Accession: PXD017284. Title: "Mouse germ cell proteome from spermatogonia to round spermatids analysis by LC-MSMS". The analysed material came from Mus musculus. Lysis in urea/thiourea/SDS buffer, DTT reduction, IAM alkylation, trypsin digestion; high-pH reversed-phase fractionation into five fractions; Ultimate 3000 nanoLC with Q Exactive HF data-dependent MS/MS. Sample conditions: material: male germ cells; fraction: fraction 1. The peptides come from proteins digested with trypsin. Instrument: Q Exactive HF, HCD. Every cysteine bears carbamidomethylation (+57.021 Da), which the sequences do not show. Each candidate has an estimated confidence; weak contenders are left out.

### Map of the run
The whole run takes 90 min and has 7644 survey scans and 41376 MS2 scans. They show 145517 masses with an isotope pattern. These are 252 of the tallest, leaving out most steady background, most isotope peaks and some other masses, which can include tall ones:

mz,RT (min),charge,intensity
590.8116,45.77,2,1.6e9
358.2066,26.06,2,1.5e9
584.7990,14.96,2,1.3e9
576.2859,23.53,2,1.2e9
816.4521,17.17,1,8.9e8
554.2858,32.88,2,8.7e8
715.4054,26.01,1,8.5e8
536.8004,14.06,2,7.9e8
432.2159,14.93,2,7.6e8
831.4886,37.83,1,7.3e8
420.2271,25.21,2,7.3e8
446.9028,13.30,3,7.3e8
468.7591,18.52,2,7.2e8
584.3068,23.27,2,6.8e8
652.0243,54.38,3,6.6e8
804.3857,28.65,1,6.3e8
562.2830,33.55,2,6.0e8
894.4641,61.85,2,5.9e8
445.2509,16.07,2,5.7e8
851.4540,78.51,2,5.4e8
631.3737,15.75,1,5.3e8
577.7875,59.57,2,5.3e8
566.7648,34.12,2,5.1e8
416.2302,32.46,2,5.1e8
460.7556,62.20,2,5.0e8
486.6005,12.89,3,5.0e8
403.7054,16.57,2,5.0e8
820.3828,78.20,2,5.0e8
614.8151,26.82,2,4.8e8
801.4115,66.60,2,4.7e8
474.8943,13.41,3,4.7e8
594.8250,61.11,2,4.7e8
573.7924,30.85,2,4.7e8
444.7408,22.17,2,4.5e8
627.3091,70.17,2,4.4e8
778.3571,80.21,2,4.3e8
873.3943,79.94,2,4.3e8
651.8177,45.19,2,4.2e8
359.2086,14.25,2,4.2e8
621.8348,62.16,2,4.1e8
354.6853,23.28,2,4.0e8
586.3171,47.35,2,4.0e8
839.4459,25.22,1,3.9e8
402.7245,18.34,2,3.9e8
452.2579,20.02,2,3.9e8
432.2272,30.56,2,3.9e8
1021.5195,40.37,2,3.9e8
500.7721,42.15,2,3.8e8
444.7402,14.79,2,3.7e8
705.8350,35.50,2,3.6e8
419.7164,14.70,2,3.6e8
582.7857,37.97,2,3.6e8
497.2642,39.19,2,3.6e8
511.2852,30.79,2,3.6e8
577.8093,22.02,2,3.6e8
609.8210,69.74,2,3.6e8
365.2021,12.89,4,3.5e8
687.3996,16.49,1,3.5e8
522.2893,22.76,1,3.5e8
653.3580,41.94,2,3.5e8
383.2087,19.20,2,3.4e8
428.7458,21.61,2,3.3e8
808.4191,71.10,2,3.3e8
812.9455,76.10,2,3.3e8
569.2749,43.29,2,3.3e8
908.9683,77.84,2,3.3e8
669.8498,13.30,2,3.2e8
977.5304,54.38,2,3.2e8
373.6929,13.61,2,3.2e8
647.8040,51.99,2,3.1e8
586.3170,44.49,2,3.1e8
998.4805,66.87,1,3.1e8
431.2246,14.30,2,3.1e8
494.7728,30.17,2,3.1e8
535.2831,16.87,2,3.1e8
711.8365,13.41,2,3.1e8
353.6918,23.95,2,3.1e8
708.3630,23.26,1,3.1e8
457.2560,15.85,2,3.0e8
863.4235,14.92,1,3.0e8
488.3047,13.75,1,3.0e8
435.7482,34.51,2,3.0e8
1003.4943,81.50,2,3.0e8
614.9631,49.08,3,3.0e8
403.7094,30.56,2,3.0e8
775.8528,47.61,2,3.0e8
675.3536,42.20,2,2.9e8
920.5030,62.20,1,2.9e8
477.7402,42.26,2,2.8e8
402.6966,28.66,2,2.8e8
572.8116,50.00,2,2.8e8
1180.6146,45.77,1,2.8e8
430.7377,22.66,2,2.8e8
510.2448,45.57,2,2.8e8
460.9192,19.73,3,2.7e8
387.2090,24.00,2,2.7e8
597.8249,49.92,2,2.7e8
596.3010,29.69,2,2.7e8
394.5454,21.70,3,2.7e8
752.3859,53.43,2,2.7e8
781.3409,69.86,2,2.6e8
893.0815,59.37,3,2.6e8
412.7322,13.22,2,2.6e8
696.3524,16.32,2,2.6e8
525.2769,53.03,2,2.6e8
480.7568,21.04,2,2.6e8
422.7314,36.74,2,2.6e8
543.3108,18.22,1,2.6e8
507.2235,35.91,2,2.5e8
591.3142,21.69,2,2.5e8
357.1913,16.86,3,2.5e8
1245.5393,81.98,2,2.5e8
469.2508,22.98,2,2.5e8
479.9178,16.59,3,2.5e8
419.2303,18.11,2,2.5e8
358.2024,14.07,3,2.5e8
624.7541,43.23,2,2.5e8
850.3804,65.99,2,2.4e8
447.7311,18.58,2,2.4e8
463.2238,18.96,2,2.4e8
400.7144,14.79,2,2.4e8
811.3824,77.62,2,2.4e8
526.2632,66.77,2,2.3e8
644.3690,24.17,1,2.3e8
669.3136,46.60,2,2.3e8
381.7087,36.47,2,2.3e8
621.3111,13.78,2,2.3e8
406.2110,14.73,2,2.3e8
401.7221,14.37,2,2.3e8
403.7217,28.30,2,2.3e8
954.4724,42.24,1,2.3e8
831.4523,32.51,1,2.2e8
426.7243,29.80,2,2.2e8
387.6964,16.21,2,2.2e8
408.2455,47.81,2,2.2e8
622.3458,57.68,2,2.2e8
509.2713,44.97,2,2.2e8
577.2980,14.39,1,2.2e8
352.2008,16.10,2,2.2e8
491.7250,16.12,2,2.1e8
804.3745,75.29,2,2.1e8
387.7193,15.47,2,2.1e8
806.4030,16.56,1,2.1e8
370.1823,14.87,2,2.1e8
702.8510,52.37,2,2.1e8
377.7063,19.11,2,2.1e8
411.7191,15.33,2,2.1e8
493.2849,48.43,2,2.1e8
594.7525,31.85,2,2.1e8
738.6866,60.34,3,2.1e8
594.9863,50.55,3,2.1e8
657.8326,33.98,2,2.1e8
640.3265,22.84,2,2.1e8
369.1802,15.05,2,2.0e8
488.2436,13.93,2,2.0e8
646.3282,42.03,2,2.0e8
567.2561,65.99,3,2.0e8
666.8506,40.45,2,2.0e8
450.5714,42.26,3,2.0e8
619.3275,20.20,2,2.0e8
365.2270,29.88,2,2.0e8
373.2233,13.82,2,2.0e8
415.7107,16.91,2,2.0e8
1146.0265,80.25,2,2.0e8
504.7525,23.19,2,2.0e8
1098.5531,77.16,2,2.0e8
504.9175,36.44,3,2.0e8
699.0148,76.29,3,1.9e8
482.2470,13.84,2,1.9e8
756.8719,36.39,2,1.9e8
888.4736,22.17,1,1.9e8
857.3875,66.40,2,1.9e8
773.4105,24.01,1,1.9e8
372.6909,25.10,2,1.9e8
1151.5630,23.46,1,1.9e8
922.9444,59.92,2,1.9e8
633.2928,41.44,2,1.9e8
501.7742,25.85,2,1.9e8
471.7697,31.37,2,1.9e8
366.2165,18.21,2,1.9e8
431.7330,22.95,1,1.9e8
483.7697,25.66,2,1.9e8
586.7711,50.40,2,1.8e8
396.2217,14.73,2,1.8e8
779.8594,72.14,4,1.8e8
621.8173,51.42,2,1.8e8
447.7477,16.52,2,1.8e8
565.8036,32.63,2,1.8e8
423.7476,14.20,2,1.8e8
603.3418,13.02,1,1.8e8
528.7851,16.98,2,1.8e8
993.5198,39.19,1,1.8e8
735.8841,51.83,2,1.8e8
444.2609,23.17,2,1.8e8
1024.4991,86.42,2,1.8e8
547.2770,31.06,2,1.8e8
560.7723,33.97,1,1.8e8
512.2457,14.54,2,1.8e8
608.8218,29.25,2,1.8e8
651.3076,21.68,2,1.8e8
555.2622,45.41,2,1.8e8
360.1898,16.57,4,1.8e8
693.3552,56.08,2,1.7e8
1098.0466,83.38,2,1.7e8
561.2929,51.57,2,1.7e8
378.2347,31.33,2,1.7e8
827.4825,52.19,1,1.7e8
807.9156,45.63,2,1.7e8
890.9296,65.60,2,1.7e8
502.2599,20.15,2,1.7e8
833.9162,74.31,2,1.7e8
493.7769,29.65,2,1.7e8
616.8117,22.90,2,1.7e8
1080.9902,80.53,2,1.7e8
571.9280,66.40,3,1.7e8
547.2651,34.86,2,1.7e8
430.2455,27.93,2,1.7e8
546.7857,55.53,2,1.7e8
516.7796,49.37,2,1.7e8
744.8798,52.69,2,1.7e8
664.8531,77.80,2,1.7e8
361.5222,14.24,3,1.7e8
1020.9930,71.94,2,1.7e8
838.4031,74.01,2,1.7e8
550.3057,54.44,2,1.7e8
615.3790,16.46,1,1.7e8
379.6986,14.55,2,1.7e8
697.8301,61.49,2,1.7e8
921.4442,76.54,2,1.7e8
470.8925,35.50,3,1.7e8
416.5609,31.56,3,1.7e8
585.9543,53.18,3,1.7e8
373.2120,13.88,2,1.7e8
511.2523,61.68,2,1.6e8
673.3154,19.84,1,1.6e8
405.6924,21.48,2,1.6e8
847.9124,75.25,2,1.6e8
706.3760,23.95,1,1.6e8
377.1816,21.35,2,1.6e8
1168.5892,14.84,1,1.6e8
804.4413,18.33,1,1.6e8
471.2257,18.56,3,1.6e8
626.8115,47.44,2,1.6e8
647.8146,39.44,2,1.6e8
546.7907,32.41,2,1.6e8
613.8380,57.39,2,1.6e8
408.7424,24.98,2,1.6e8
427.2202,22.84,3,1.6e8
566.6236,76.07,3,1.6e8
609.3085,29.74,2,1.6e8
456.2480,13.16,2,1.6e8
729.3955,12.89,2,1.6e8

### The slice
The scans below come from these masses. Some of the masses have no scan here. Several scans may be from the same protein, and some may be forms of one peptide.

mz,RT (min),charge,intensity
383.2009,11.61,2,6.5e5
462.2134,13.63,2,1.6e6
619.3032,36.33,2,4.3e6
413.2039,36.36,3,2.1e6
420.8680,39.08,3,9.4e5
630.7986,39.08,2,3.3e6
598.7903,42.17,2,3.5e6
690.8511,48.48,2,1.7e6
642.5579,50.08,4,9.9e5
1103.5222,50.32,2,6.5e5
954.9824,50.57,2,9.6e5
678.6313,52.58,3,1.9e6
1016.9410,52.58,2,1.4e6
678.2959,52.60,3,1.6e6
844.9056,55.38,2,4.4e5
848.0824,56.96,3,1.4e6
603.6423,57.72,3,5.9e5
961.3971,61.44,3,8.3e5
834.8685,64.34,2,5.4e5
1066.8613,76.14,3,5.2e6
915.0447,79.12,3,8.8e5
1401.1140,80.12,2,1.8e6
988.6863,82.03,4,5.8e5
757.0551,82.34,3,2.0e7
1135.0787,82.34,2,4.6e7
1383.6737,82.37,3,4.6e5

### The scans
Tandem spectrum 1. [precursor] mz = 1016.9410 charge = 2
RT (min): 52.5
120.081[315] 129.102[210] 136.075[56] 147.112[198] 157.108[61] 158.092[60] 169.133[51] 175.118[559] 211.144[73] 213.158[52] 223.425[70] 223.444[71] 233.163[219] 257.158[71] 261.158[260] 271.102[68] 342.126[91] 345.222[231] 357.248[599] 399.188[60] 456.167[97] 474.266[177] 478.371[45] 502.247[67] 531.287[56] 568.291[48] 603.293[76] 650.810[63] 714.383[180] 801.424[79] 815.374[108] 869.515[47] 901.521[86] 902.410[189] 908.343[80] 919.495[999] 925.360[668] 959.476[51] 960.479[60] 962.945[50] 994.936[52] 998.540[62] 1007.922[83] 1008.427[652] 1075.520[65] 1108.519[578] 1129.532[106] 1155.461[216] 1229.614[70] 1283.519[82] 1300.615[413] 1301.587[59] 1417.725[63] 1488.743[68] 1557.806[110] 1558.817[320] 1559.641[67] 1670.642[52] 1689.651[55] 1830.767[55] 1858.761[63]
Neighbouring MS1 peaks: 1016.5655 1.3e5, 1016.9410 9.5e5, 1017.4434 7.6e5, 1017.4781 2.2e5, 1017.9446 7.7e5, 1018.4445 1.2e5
Ion assignments: [(175.118, "y1"), (345.222, "y3"), (474.266, "y4"), (1108.519, "y9"), (925.360, "b7"), (1155.461, "b9"), (1283.519, "b10"), (1559.641, "b12"), (1858.761, "b15"), (157.108, "y1-18"), (158.092, "y1-17"), (257.158, "y2-17"), (908.343, "b7-17"), (1670.642, "b13-18"), (1830.767, "a15"), (1007.922, "precursor-18^2"), (1008.427, "precursor-17^2"), (120.081, "Imm-F"), (136.075, "Imm-Y")]
Leading candidate: RAQCYMDTEQFEEAVR (good, 90%)
Source protein: DnaJ homolog subfamily C member 7 (Dnajc7, Q9QYI3)

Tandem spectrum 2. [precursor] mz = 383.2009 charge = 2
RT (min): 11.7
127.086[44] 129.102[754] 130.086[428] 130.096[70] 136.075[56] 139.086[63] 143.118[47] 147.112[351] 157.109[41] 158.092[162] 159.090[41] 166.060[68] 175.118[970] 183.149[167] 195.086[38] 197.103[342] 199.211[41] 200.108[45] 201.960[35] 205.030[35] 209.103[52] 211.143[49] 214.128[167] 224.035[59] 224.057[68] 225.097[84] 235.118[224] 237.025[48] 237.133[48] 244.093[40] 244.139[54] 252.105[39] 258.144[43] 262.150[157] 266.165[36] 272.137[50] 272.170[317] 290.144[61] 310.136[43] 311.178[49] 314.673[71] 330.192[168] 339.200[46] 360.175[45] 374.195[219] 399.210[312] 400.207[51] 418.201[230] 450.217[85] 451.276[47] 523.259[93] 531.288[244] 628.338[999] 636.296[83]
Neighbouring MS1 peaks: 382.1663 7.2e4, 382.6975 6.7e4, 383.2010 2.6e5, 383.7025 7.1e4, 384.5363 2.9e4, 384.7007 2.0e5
Ion assignments: [(175.118, "y1"), (262.150, "y2"), (531.288, "y5"), (628.338, "y6"), (314.673, "y6^2"), (235.118, "b2"), (157.109, "y1-18"), (158.092, "y1-17"), (244.139, "y2-18"), (374.195, "precursor-18^2")]
Leading candidate: HPATPSR (tentative, 40%); alternatively something else (tentative, 60%)
Source protein: LY6/PLAUR domain containing 9 (Lypd9, Q8C5Z9), if the peptide is right

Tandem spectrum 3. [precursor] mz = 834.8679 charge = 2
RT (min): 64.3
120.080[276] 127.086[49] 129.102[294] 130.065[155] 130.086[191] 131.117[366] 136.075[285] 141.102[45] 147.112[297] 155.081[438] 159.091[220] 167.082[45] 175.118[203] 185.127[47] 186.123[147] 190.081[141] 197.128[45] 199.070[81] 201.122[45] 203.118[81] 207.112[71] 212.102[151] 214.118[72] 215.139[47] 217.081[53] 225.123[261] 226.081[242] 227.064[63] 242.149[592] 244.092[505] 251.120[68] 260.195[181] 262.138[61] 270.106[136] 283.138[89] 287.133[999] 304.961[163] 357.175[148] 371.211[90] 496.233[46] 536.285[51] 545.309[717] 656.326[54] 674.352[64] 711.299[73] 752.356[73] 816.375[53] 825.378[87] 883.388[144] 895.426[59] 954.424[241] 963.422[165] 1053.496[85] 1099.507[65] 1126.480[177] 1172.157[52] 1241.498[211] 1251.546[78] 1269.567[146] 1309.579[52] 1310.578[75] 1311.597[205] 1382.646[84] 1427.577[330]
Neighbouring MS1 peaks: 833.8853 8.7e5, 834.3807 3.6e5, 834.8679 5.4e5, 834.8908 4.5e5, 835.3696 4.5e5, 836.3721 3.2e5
Ion assignments: [(147.112, "y1"), (260.195, "y2"), (545.309, "y5"), (674.352, "y6"), (963.422, "y8"), (1126.480, "y9"), (1241.498, "y10"), (1427.577, "y11"), (242.149, "b2"), (129.102, "y1-18"), (130.086, "y1-17"), (816.375, "y7-18"), (225.123, "b2-17"), (136.075, "Imm-Y"), (159.091, "Imm-W")]
Leading candidate: IQWDYECEPGMIK (firm, 99%)
Source protein: Kinetochore protein Spc24 (Spc24, Q9D083)

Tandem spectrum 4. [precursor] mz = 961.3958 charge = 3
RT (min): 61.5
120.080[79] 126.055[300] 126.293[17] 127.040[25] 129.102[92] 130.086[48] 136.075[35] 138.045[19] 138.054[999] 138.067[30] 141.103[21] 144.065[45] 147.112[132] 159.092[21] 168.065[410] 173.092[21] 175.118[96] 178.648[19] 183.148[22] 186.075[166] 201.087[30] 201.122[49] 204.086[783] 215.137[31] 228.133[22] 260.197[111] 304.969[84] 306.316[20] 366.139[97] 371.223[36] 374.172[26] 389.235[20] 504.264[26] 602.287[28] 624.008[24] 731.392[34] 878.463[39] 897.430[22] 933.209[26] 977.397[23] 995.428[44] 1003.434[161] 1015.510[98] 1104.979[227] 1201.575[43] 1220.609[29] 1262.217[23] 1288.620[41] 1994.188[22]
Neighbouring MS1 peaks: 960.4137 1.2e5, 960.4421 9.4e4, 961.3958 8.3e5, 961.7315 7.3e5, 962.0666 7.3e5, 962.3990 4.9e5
Ion assignments: [(147.112, "y1"), (260.197, "y2"), (389.235, "y3"), (504.264, "y4"), (731.392, "y6"), (878.463, "y7"), (1015.510, "y8"), (1288.620, "y10"), (201.087, "b2"), (129.102, "y1-18"), (130.086, "y1-17"), (371.223, "y3-18"), (173.092, "a2"), (138.054, "HexNAc fragment oxonium"), (144.065, "HexNAc fragment oxonium"), (168.065, "HexNAc-2H2O oxonium"), (186.075, "HexNAc-H2O oxonium"), (204.086, "HexNAc oxonium"), (366.139, "HexHexNAc oxonium"), (1003.434, "Y0^2"), (1104.979, "Y1^2"), (228.133, "int(NL)"), (120.080, "Imm-F"), (159.092, "Imm-W")]
Leading candidate: AEDCNQSWHFNLDEIK plus an N-glycan near 876 Da; its composition is open (good, 90%)
Source protein: Ribonuclease T2-B (Rnaset2b, C0HKG6)

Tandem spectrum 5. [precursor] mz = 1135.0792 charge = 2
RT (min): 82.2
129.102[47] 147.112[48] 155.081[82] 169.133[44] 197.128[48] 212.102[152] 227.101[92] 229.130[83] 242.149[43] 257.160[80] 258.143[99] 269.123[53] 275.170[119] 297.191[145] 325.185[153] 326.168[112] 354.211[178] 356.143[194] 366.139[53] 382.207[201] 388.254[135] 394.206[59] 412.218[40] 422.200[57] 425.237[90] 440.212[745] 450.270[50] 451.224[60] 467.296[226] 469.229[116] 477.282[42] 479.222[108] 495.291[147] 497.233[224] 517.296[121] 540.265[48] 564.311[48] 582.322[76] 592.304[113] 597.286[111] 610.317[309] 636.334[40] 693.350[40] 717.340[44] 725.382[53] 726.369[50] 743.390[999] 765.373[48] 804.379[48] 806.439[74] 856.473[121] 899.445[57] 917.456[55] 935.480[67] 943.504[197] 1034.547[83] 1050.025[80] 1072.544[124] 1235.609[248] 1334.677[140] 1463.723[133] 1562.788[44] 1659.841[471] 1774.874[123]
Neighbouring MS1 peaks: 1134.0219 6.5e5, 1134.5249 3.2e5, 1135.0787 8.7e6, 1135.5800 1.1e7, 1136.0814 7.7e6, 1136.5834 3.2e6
Ion assignments: [(147.112, "y1"), (275.170, "y2"), (388.254, "y3"), (517.296, "y4"), (743.390, "y6"), (856.473, "y7"), (943.504, "y8"), (1072.544, "y9"), (1235.609, "y10"), (1334.677, "y11"), (1463.723, "y12"), (1562.788, "y13"), (1659.841, "y14"), (1774.874, "y15"), (1050.025, "y19^2"), (325.185, "b4"), (382.207, "b5"), (495.291, "b6"), (610.317, "b7"), (806.439, "b9"), (935.480, "b10"), (1034.547, "b11"), (129.102, "y1-18"), (257.160, "y2-18"), (258.143, "y2-17"), (725.382, "y6-18"), (726.369, "y6-17"), (477.282, "b6-18"), (592.304, "b7-18"), (297.191, "a4"), (354.211, "a5"), (467.296, "a6"), (582.322, "a7"), (155.081, "int(GP)"), (169.133, "int(PV-28)"), (197.128, "int(PV)"), (212.102, "int(GPG)"), (227.101, "int(PE)"), (242.149, "int(LQ)"), (269.123, "int(GPGG)"), (326.168, "int(LDP)"), (356.143, "int(PEE)"), (425.237, "int(LDPV)"), (440.212, "int(PGGLD)"), (469.229, "int(LPEE)"), (597.286, "int(PEELQ)"), (717.340, "int(PVEVYE)")]
Leading candidate: LGPGGLDPVEVYESLPEELQK (firm, 99%)
Source protein: Hsp90 co-chaperone Cdc37 (Cdc37, Q61081)

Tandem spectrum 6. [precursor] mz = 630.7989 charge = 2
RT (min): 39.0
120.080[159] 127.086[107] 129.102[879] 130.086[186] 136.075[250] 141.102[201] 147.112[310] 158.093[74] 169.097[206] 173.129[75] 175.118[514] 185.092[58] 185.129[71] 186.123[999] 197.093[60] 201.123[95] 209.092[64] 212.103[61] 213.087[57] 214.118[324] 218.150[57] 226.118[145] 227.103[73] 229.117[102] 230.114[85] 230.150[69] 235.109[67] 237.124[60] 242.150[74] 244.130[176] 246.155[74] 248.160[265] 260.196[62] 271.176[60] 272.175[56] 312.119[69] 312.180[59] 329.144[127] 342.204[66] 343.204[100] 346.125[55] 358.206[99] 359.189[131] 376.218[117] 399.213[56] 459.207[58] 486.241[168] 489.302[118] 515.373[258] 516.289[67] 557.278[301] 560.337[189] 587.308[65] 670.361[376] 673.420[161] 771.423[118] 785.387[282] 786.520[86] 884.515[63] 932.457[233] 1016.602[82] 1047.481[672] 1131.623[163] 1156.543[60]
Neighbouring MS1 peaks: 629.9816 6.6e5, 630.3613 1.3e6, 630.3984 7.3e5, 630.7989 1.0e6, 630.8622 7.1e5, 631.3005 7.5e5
Ion assignments: [(175.118, "y1"), (312.180, "y2"), (399.213, "y3"), (486.241, "y4"), (557.278, "y5"), (670.361, "y6"), (785.387, "y7"), (932.457, "y8"), (1047.481, "y9"), (214.118, "b2"), (329.144, "b3"), (158.093, "y1-17"), (197.093, "b2-17"), (312.119, "b3-17"), (186.123, "a2"), (185.129, "int(LA)"), (201.123, "int(DL-28)"), (229.117, "int(DL)"), (359.189, "int(LASS)"), (120.080, "Imm-F")]
Leading candidate: NVDFDLASSHR (firm, 99%)
Source protein: HECT-type E3 ubiquitin transferase (Herc1, E9PZP8)

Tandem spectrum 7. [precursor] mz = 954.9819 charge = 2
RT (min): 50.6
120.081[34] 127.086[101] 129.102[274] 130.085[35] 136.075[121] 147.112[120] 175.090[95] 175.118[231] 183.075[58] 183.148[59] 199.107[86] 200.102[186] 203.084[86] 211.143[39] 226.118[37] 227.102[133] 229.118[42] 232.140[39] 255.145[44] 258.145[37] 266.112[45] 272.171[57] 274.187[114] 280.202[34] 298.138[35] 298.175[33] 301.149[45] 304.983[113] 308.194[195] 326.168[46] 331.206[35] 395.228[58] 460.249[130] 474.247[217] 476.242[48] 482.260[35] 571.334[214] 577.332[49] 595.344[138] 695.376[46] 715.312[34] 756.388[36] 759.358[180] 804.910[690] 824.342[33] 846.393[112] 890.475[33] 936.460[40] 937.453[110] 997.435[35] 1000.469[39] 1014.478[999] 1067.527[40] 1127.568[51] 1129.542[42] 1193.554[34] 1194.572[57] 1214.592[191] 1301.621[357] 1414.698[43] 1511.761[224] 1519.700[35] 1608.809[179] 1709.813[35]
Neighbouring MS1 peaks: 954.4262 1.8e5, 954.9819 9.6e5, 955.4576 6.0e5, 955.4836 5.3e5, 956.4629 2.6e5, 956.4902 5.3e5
Ion assignments: [(175.118, "y1"), (232.140, "y2"), (331.206, "y3"), (460.249, "y4"), (759.358, "y7"), (846.393, "y8"), (1014.478, "y10"), (1127.568, "y11"), (1214.592, "y12"), (1301.621, "y13"), (1414.698, "y14"), (1511.761, "y15"), (756.388, "y15^2"), (1608.809, "y16"), (804.910, "y16^2"), (200.102, "b2"), (301.149, "b3"), (695.376, "b7"), (183.075, "b2-17"), (183.148, "int(PI-28)"), (199.107, "int(TP)"), (211.143, "int(PI)"), (229.118, "int(EV)"), (298.175, "int(PIS)"), (308.194, "int(PPI)"), (395.228, "int(PPIS)"), (482.260, "int(PPISS)"), (595.344, "int(PPISSL)")]
Leading candidate: AQTPPISSLPASPSDEVGR (firm, 99%)
Source protein: HECT-type E3 ubiquitin transferase (Herc1, E9PZP8)

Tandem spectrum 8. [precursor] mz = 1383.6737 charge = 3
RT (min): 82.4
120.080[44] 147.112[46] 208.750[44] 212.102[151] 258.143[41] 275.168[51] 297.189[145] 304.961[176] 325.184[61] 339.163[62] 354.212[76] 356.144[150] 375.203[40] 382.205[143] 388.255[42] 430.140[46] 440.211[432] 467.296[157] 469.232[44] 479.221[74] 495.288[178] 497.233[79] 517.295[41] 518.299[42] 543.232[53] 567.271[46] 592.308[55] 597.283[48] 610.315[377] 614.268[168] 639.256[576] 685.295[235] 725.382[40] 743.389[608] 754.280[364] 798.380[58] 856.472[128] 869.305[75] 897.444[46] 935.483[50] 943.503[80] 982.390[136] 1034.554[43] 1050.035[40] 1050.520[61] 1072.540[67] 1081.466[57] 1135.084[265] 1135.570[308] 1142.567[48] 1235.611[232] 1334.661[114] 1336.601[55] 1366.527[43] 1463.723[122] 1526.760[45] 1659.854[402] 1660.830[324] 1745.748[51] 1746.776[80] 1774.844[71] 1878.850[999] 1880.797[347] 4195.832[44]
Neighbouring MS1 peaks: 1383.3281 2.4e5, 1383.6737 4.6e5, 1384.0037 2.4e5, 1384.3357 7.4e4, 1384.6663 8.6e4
Ion assignments: [(147.112, "y1"), (325.184, "b4"), (382.205, "b5"), (495.288, "b6"), (610.315, "b7"), (935.483, "b10"), (1526.760, "b15"), (258.143, "y5-18^2"), (592.308, "b7-18"), (297.189, "a4"), (354.212, "a5"), (467.296, "a6"), (120.080, "Imm-F")]
Leading candidate: LGPGGLDPVEVYESLPEELQKCFDVKDVQMLQ[Deamidated]DAISK as its M+1 isotope (speculative, 15%); alternatively LGPGGLDPVEVYESLPEELQKCFDVKDVQ[Deamidated]MLQDAISK as its M+1 isotope (speculative, 15%); alternatively LGPGGLDPVEVYESLPEELQ[Deamidated]KCFDVKDVQMLQDAISK as its M+1 isotope (speculative, 15%); alternatively LGPGGLDPVEVYESLPEELQKCFDVKDVQMLQDAISK as its M+2 isotope (speculative, 10%); alternatively something else (tentative, 45%)
The 1 Da shift has two readings: isotope or deamidation.
Source protein: Hsp90 co-chaperone Cdc37 (Cdc37, Q61081), if the peptide is right

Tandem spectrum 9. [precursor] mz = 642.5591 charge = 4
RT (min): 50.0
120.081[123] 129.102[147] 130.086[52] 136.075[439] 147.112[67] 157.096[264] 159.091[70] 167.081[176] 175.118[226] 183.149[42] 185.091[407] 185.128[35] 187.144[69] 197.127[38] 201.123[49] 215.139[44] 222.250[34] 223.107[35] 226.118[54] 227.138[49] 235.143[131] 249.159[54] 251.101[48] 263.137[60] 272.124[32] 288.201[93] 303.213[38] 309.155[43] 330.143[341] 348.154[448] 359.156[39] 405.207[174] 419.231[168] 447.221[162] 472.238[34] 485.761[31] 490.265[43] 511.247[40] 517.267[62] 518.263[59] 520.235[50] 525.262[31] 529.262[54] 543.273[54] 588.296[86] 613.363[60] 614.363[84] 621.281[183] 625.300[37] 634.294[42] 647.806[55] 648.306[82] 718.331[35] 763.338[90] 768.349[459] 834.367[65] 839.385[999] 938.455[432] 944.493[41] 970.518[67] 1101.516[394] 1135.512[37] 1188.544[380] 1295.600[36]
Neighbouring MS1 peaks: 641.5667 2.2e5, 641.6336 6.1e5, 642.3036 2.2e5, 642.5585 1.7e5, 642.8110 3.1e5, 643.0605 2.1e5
Ion assignments: [(175.118, "y1"), (288.201, "y2"), (517.267, "y5"), (648.306, "y6"), (763.338, "y7"), (834.367, "y8"), (215.139, "b2"), (647.806, "b12^2"), (197.127, "b2-18"), (1188.544, "b23-17^2"), (187.144, "a2")]
Leading candidate: TLAAHDRDNQTAPQTLADMGGDLR (good, 90%)
Source protein: HECT-type E3 ubiquitin transferase (Herc1, E9PZP8)

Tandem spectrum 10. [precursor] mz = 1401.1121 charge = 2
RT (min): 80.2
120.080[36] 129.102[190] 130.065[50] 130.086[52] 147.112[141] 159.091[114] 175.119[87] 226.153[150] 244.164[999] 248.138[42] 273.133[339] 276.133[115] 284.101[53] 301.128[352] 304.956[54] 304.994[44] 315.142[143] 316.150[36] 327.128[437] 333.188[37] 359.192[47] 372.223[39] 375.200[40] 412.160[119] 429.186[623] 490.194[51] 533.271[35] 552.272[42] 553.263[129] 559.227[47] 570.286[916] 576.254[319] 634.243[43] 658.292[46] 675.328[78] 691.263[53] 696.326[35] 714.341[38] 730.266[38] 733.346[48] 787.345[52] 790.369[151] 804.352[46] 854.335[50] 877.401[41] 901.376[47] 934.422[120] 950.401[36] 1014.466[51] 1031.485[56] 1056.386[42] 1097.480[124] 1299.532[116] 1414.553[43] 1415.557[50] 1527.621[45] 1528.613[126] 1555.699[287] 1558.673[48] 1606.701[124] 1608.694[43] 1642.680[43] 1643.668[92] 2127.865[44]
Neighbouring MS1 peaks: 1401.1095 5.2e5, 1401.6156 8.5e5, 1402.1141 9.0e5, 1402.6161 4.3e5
Ion assignments: [(147.112, "y1"), (244.164, "y2"), (359.192, "y3"), (570.286, "y5"), (733.346, "y6"), (790.369, "y7"), (877.401, "y8"), (934.422, "y9"), (1097.480, "y10"), (1299.532, "y12"), (1642.680, "y15"), (301.128, "b2"), (429.186, "b3"), (576.254, "b4"), (675.328, "b5"), (1031.485, "b8"), (129.102, "y1-18"), (130.086, "y1-17"), (226.153, "y2-18"), (552.272, "y5-18"), (553.263, "y5-17"), (284.101, "b2-17"), (412.160, "b3-17"), (559.227, "b4-17"), (658.292, "b5-17"), (787.345, "b6-17"), (901.376, "b7-17"), (1014.466, "b8-17"), (273.133, "a2"), (248.138, "int(QF-28)"), (276.133, "int(QF)"), (315.142, "int(WQ)"), (316.150, "int(LDS)"), (327.128, "int(PND)"), (375.200, "int(QFV)"), (490.194, "int(YPND)"), (120.080, "Imm-F"), (159.091, "Imm-W")]
Leading candidate: NWQFVENLQDLDSDYGSGYPNDPK (firm, 99%)
Source protein: Ribonuclease H2 subunit A (Rnaseh2a, Q9CWY8)

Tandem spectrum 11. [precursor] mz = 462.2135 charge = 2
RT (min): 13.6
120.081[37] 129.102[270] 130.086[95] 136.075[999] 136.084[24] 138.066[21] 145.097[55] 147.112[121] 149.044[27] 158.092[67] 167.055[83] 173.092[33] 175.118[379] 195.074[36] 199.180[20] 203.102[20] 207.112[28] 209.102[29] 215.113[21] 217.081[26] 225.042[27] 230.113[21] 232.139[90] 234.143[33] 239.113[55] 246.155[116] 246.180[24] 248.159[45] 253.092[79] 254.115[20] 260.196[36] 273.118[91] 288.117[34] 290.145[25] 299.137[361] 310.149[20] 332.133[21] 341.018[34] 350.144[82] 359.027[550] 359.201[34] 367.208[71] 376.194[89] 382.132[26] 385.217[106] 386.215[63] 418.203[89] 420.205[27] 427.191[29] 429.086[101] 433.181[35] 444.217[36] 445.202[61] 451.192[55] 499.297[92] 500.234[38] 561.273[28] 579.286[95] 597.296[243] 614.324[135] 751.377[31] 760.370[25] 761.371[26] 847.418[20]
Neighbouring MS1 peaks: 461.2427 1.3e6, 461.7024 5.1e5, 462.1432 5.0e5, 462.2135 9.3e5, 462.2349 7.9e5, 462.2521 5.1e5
Ion assignments: [(147.112, "y1"), (248.159, "y2"), (385.217, "y3"), (597.296, "y5"), (129.102, "y1-18"), (130.086, "y1-17"), (367.208, "y3-18"), (579.286, "y5-18"), (290.145, "y5-18^2"), (299.137, "a2"), (350.144, "int(PDH)"), (451.192, "int(PDHT)"), (136.075, "Imm-Y")]
Leading candidate: YYPDHTK (firm, 98%)
Source protein: Protein O-mannosyl-transferase TMTC3 (Tmtc3, Q8BRH0)
Further peaks fit a co-eluting peptide: TAHDIGGPR (2+, m/z 462.24): b2 173.092, y1 175.118, b3 310.149, y4 386.215, y5 499.297, y6 614.324, y7 751.377

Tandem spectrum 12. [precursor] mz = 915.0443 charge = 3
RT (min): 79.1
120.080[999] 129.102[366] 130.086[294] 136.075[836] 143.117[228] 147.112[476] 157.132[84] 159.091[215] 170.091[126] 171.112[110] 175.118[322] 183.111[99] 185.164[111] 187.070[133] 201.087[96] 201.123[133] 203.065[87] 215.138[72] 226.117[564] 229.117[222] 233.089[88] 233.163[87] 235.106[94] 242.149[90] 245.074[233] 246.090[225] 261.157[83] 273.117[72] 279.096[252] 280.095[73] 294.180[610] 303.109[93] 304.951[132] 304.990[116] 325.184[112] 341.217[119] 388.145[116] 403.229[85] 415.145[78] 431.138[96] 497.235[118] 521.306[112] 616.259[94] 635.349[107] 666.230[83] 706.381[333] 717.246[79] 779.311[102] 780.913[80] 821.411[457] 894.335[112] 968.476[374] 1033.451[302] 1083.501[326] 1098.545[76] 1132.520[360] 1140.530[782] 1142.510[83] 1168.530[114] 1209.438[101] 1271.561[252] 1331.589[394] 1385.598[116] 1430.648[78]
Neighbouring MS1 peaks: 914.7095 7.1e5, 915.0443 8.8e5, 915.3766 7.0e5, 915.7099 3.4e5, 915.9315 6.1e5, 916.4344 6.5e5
Ion assignments: [(147.112, "y1"), (294.180, "y2"), (521.306, "y4"), (261.157, "y4^2"), (635.349, "y5"), (706.381, "y6"), (821.411, "y7"), (968.476, "y8"), (1083.501, "y9"), (1140.530, "y10"), (1271.561, "y11"), (1385.598, "y12"), (279.096, "b2"), (666.230, "b6"), (779.311, "b7"), (894.335, "b8"), (1209.438, "b11"), (129.102, "y1-18"), (130.086, "y1-17"), (187.070, "int(EG)"), (201.123, "int(DL-28)"), (203.065, "int(DS)"), (229.117, "int(DL)"), (245.074, "int(DE)"), (246.090, "int(NM)"), (273.117, "int(SGQ)"), (303.109, "int(NMG)"), (388.145, "int(DSGQ)"), (431.138, "int(DEEG)"), (120.080, "Imm-F"), (136.075, "Imm-Y")]
Leading candidate: YDSGQDLDEEGM[Oxidation]NMGDFDANNIFK as its M+2 isotope (good, 90%)
Source protein: DnaJ homolog subfamily C member 7 (Dnajc7, Q9QYI3)

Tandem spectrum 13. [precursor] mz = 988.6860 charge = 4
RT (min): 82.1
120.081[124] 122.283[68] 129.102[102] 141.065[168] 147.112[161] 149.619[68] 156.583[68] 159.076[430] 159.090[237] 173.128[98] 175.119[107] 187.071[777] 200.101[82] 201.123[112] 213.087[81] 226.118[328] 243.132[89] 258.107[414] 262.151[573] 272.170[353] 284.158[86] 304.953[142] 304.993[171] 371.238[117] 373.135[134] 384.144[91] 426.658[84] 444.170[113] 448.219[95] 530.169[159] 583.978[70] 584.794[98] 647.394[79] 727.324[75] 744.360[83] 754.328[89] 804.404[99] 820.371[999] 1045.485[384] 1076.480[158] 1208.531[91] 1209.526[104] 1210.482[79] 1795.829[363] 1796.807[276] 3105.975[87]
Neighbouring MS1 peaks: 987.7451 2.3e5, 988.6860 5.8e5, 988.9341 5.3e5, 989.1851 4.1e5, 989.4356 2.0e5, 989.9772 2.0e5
Ion assignments: [(175.119, "y1"), (262.151, "y2"), (448.219, "y4"), (820.371, "y8"), (1045.485, "y10"), (187.071, "b2"), (258.107, "b3"), (373.135, "b4"), (444.170, "b5"), (754.328, "b8-18"), (159.076, "a2"), (173.128, "int(SI-28)"), (200.101, "int(AQ)"), (201.123, "int(SI)"), (226.118, "int(PQ)"), (243.132, "int(IE)"), (159.090, "Imm-W")]
Leading candidate: GEADAQSITVLAMWMIEHPGHEDEEEPQPSSTADSR as its M+1 isotope (good, 90%)
Source protein: HECT-type E3 ubiquitin transferase (Herc1, E9PZP8)

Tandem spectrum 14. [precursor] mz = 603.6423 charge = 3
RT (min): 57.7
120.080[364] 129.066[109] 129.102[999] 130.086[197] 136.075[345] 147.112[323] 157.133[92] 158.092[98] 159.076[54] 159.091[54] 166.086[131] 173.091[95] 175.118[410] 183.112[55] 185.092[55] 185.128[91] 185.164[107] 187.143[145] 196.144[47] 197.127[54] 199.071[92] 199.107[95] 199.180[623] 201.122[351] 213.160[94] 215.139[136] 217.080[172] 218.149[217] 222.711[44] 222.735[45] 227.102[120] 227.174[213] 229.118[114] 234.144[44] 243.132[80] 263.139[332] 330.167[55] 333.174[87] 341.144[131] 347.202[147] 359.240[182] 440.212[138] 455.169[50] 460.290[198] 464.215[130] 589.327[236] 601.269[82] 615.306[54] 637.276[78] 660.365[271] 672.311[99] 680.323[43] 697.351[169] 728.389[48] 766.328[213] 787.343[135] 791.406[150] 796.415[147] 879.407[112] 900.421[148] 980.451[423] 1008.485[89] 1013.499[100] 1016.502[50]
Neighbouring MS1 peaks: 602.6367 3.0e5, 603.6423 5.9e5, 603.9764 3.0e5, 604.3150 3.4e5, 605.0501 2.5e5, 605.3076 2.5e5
Ion assignments: [(147.112, "y1"), (218.149, "y2"), (333.174, "y3"), (464.215, "y4"), (601.269, "y5"), (672.311, "y6"), (787.343, "y7"), (900.421, "y8"), (1013.499, "y9"), (229.118, "b2"), (697.351, "b6"), (796.415, "b7"), (129.102, "y1-18"), (130.086, "y1-17"), (680.323, "b6-17"), (201.122, "a2"), (341.144, "int(PEN)"), (440.212, "int(PENV)"), (455.169, "int(DAHM)")]
Leading candidate: DLKPENVLLDAHMN[Deamidated]AK (firm, 99%)
Source protein: 5'-AMP-activated protein kinase catalytic subunit alpha-1 (Prkaa1, Q5EG47)

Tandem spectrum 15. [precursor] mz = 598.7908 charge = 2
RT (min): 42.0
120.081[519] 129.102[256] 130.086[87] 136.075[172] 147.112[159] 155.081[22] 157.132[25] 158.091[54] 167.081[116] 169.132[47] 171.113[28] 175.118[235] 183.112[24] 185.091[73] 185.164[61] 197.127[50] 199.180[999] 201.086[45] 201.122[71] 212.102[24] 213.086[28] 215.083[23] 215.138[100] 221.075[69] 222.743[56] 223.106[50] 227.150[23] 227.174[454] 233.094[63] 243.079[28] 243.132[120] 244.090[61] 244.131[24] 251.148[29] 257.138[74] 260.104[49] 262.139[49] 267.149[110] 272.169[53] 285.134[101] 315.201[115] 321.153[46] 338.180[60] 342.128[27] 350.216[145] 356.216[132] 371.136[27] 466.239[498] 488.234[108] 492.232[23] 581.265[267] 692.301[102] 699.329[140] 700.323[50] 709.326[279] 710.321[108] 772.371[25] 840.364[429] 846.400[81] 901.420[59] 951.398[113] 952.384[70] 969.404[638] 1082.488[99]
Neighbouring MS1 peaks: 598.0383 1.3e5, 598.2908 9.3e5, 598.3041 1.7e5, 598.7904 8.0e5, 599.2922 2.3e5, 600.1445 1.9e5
Ion assignments: [(175.118, "y1"), (338.180, "y2"), (466.239, "y4"), (581.265, "y5"), (709.326, "y6"), (840.364, "y7"), (969.404, "y8"), (1082.488, "y9"), (227.174, "b2"), (356.216, "b3"), (158.091, "y1-17"), (321.153, "y2-17"), (692.301, "y6-17"), (951.398, "y8-18"), (952.384, "y8-17"), (199.180, "a2"), (215.138, "int(LE-28)"), (243.132, "int(LE)"), (244.090, "int(QD)"), (260.104, "int(MQ)"), (136.075, "Imm-Y")]
Leading candidate: LLEMQDGAYR as its M+1 isotope (firm, 99%)
Source protein: Kinetochore protein Spc24 (Spc24, Q9D083)

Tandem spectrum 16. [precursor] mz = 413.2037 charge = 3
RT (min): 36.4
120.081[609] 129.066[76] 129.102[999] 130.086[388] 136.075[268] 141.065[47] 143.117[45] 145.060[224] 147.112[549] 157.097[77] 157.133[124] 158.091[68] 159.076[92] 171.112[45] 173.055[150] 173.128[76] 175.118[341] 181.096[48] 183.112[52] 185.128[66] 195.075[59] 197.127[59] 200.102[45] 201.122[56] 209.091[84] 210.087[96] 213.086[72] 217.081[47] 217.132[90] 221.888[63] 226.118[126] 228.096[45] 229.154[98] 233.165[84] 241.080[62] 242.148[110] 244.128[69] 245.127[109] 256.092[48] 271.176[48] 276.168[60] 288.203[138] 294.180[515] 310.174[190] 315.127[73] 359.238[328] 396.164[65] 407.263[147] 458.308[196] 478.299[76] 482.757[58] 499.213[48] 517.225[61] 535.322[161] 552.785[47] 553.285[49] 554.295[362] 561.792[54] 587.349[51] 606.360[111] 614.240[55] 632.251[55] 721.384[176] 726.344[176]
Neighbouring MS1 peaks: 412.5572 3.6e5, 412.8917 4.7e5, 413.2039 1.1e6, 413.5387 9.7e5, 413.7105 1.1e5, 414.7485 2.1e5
Ion assignments: [(147.112, "y1"), (294.180, "y2"), (407.263, "y3"), (478.299, "y4"), (535.322, "y5"), (606.360, "y6"), (721.384, "y7"), (482.757, "y9^2"), (561.792, "y11^2"), (173.055, "b2"), (517.225, "b5"), (632.251, "b6"), (129.102, "y1-18"), (130.086, "y1-17"), (276.168, "y2-18"), (552.785, "y11-18^2"), (256.092, "b3-18"), (499.213, "b5-18"), (614.240, "b6-18"), (145.060, "a2"), (200.102, "int(AGA)"), (242.148, "int(GAL)"), (315.127, "int(DAGA)"), (120.081, "Imm-F"), (553.285, "y11-18^2+i")]
Leading candidate: N[Deamidated]GTDKDAGALFK (firm, 99%)
Source protein: Caspase-7 (Casp7, P97864)

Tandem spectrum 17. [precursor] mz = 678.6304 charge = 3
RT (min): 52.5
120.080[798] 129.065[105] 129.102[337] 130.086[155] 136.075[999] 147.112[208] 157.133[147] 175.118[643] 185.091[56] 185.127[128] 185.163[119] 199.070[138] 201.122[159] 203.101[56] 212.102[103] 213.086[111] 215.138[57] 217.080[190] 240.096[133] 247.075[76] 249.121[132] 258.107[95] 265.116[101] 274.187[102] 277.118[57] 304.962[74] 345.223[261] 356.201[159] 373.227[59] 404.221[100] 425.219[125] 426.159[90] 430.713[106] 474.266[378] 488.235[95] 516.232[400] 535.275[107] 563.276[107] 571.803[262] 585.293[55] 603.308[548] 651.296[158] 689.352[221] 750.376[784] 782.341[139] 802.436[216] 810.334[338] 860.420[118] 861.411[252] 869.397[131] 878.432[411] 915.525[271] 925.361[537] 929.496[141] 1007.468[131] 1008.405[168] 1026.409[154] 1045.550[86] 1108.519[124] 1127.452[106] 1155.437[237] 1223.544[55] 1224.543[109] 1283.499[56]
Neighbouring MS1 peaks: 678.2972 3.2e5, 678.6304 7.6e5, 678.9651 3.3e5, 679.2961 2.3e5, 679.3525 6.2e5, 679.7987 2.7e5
Ion assignments: [(175.118, "y1"), (274.187, "y2"), (345.223, "y3"), (474.266, "y4"), (603.308, "y5"), (750.376, "y6"), (878.432, "y7"), (1007.468, "y8"), (1108.519, "y9"), (1223.544, "y10"), (356.201, "b3"), (516.232, "b4"), (810.334, "b6"), (925.361, "b7"), (1026.409, "b8"), (1155.437, "b9"), (1283.499, "b10"), (585.293, "y5-18"), (860.420, "y7-18"), (861.411, "y7-17"), (430.713, "y7-18^2"), (1008.405, "b8-18"), (488.235, "a4"), (782.341, "a6"), (1127.452, "a9"), (199.070, "int(DT-18)"), (217.080, "int(DT)"), (240.096, "int(EQ-18)"), (247.075, "int(MD)"), (249.121, "int(FE-28)"), (258.107, "int(EQ)"), (277.118, "int(FE)"), (120.080, "Imm-F"), (136.075, "Imm-Y"), (1224.543, "y10+i")]
Leading candidate: RAQCYMDTEQFEEAVR as its M+1 isotope (firm, 99%)
Source protein: DnaJ homolog subfamily C member 7 (Dnajc7, Q9QYI3)

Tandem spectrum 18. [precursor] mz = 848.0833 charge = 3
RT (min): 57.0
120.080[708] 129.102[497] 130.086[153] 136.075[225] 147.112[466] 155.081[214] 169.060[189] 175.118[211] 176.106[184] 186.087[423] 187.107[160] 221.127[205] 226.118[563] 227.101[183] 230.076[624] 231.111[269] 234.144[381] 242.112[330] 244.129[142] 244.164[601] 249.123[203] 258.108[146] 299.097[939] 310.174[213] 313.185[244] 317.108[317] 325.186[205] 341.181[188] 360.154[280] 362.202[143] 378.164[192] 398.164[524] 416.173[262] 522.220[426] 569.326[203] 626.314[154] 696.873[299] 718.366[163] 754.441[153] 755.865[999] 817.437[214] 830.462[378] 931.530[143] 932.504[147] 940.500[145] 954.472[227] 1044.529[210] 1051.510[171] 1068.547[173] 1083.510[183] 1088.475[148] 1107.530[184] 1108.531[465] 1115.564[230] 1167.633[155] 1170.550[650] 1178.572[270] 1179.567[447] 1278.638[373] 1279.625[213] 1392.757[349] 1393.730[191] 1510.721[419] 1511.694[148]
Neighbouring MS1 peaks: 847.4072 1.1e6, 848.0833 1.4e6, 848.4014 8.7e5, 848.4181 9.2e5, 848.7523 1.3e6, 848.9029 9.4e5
Ion assignments: [(147.112, "y1"), (244.164, "y2"), (569.326, "y5"), (754.441, "y7"), (940.500, "y9"), (1167.633, "y11"), (696.873, "y13^2"), (249.123, "b2"), (378.164, "b3"), (129.102, "y1-18"), (130.086, "y1-17"), (231.111, "b2-18"), (360.154, "b3-18"), (221.127, "a2"), (313.185, "int(QLA)"), (325.186, "int(PQV)"), (341.181, "int(KPD)"), (120.080, "Imm-F")]
Leading candidate: FTEMEEQLAAPQVQADGKPDIPK (good, 90%)
Source protein: Histone acetyltransferase KAT6A (Kat6a, Q8BZ21)

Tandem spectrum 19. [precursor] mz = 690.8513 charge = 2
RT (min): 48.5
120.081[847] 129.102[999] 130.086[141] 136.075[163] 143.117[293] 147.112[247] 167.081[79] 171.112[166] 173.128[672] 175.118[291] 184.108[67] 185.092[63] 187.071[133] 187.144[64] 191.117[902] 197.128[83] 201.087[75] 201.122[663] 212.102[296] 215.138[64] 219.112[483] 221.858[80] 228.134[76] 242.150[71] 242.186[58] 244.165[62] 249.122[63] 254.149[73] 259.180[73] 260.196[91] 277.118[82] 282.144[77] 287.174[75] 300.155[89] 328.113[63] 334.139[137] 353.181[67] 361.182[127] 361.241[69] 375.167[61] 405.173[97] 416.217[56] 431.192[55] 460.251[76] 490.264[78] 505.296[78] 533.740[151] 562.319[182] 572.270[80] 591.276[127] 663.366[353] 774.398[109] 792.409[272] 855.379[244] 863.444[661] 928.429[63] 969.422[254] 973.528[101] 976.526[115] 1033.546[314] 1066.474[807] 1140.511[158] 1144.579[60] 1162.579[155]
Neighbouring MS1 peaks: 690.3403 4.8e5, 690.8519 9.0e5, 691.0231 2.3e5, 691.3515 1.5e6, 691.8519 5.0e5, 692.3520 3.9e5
Ion assignments: [(147.112, "y1"), (260.196, "y2"), (361.241, "y3"), (505.296, "y5"), (562.319, "y6"), (663.366, "y7"), (792.409, "y8"), (863.444, "y9"), (976.526, "y10"), (1033.546, "y11"), (1162.579, "y12"), (219.112, "b2"), (405.173, "b4"), (129.102, "y1-18"), (130.086, "y1-17"), (242.186, "y2-18"), (774.398, "y8-18"), (1144.579, "y12-18"), (191.117, "a2"), (143.117, "int(GL-28)"), (171.112, "int(GL)"), (187.071, "int(EG)"), (187.144, "int(TL-28)"), (197.128, "int(TL-18)"), (201.087, "int(AE)"), (215.138, "int(TL)"), (242.150, "int(GLA)"), (249.122, "int(FE-28)"), (277.118, "int(FE)"), (282.144, "int(EGL-18)"), (300.155, "int(EGL)"), (334.139, "int(FEG)"), (120.081, "Imm-F")]
Leading candidate: AFEGLAETGGSTLK (firm, 99%)
Source protein: Histone acetyltransferase KAT6A (Kat6a, Q8BZ21)

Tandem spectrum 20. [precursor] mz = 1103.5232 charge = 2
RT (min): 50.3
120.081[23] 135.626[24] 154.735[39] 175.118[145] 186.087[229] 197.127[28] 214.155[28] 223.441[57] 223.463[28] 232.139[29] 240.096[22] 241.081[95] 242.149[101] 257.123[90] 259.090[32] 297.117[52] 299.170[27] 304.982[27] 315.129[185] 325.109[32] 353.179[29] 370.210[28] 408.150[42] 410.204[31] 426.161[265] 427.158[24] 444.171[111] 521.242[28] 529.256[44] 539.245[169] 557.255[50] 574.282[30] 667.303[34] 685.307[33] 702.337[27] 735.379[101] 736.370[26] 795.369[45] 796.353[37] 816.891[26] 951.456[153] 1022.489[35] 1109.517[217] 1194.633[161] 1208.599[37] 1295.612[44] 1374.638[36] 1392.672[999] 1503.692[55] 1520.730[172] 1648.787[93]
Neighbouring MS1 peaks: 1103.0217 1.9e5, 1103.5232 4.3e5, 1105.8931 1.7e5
Ion assignments: [(175.118, "y1"), (735.379, "y7"), (951.456, "y9"), (1022.489, "y10"), (1109.517, "y11"), (1208.599, "y12"), (1295.612, "y13"), (1392.672, "y14"), (1520.730, "y15"), (1648.787, "y16"), (259.090, "b2"), (444.171, "b4"), (557.255, "b5"), (685.307, "b6"), (1503.692, "y15-17"), (241.081, "b2-18"), (426.161, "b4-18"), (539.245, "b5-18"), (667.303, "b6-18"), (529.256, "a5"), (186.087, "int(GQ)"), (214.155, "int(QL-28)"), (242.149, "int(QL)"), (257.123, "int(QQ)"), (297.117, "int(EGQ-18)"), (299.170, "int(GQL)"), (315.129, "int(EGQ)"), (370.210, "int(QLQ)")]
Leading candidate: EEGQLQQPSVSASEGTGLMTR as its M+1 isotope (firm, 99%)
Source protein: HECT-type E3 ubiquitin transferase (Herc1, E9PZP8)

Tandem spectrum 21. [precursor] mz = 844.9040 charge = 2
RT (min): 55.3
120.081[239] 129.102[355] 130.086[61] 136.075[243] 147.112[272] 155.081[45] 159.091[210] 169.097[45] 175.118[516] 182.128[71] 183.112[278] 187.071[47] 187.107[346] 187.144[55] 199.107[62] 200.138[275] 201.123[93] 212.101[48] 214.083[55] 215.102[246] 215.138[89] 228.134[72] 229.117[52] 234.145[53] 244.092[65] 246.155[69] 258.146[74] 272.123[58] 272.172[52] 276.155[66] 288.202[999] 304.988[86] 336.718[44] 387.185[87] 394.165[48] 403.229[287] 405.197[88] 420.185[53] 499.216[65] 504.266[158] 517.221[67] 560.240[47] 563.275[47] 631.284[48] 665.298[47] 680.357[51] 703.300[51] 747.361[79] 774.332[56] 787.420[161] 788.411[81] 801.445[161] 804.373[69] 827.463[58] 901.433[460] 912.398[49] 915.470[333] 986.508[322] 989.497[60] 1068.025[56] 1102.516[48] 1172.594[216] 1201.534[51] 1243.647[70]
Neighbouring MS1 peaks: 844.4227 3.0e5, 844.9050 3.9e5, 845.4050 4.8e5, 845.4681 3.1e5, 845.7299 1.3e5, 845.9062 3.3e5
Ion assignments: [(147.112, "y1"), (276.155, "y2"), (405.197, "y3"), (504.266, "y4"), (787.420, "y7"), (915.470, "y9"), (986.508, "y10"), (1172.594, "y11"), (1243.647, "y12"), (215.102, "b2"), (272.123, "b3"), (517.221, "b6"), (703.300, "b7"), (774.332, "b8"), (129.102, "y1-18"), (130.086, "y1-17"), (258.146, "y2-18"), (387.185, "y3-18"), (499.216, "b6-18"), (187.107, "a2"), (159.091, "Imm-W")]
Leading candidate: DVGSSAWAAGPSVVEEK (firm, 99%)
Source protein: Serine/threonine-protein phosphatase 6 regulatory subunit 2 (Ppp6r2, Q8R3Q2)

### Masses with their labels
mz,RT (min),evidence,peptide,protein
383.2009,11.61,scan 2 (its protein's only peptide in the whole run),HPATPSR (only a guess),"Lypd9, if the peptide is right (rests on one peptide)"
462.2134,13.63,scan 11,YYPDHTK,Tmtc3
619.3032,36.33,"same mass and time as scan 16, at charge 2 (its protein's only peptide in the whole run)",N[Deamidated]GTDKDAGALFK,Casp7 (rests on one peptide)
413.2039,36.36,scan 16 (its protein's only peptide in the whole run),N[Deamidated]GTDKDAGALFK,Casp7 (rests on one peptide)
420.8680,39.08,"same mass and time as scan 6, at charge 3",NVDFDLASSHR,Herc1
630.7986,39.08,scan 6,NVDFDLASSHR,Herc1
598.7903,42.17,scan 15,LLEMQDGAYR as its M+1 isotope,Spc24
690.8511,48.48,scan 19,AFEGLAETGGSTLK,Kat6a
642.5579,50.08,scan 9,TLAAHDRDNQTAPQTLADMGGDLR,Herc1
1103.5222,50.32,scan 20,EEGQLQQPSVSASEGTGLMTR as its M+1 isotope,Herc1
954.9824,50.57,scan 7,AQTPPISSLPASPSDEVGR,Herc1
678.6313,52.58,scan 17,RAQCYMDTEQFEEAVR as its M+1 isotope,Dnajc7
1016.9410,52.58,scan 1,RAQCYMDTEQFEEAVR,Dnajc7
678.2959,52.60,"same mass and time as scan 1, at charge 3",RAQCYMDTEQFEEAVR,Dnajc7
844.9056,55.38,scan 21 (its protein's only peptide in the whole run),DVGSSAWAAGPSVVEEK,Ppp6r2 (rests on one peptide)
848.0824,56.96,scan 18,FTEMEEQLAAPQVQADGKPDIPK,Kat6a
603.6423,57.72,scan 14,DLKPENVLLDAHMN[Deamidated]AK,Prkaa1
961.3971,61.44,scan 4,"AEDCNQSWHFNLDEIK with an N-glycan of about 876 Da, composition not settled",Rnaset2b
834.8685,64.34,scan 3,IQWDYECEPGMIK,Spc24
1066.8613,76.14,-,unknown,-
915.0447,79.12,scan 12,YDSGQDLDEEGM[Oxidation]NMGDFDANNIFK as its M+2 isotope,Dnajc7
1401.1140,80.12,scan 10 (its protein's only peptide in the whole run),NWQFVENLQDLDSDYGSGYPNDPK,Rnaseh2a (rests on one peptide)
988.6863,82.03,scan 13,GEADAQSITVLAMWMIEHPGHEDEEEPQPSSTADSR as its M+1 isotope,Herc1
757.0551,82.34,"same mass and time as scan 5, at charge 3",LGPGGLDPVEVYESLPEELQK,Cdc37
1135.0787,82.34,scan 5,LGPGGLDPVEVYESLPEELQK,Cdc37
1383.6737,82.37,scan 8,LGPGGLDPVEVYESLPEELQKCFDVKDVQMLQ[Deamidated]DAISK as its M+1 isotope (only a guess),"Cdc37, if the peptide is right"

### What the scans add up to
- Scans 1, 12 and 17: 2 peptides of DnaJ homolog subfamily C member 7 (Dnajc7, Q9QYI3). These scans cover residues 334-349 and 447-470 of its 494 residues.
- Scans 3 and 15: 2 peptides of Kinetochore protein Spc24 (Spc24, Q9D083). These scans cover residues 41-50 and 149-161 of its 201 residues.
- Scans 6, 7, 9, 13 and 20: 5 peptides of HECT-type E3 ubiquitin transferase (Herc1, E9PZP8). These scans cover residues 1468-1488, 1533-1543, 2697-2715, 2776-2811 and 3392-3415 of its 4859 residues.
- Scans 18 and 19: 2 peptides of Histone acetyltransferase KAT6A (Kat6a, Q8BZ21). These scans cover residues 106-119 and 915-937 of its 2003 residues.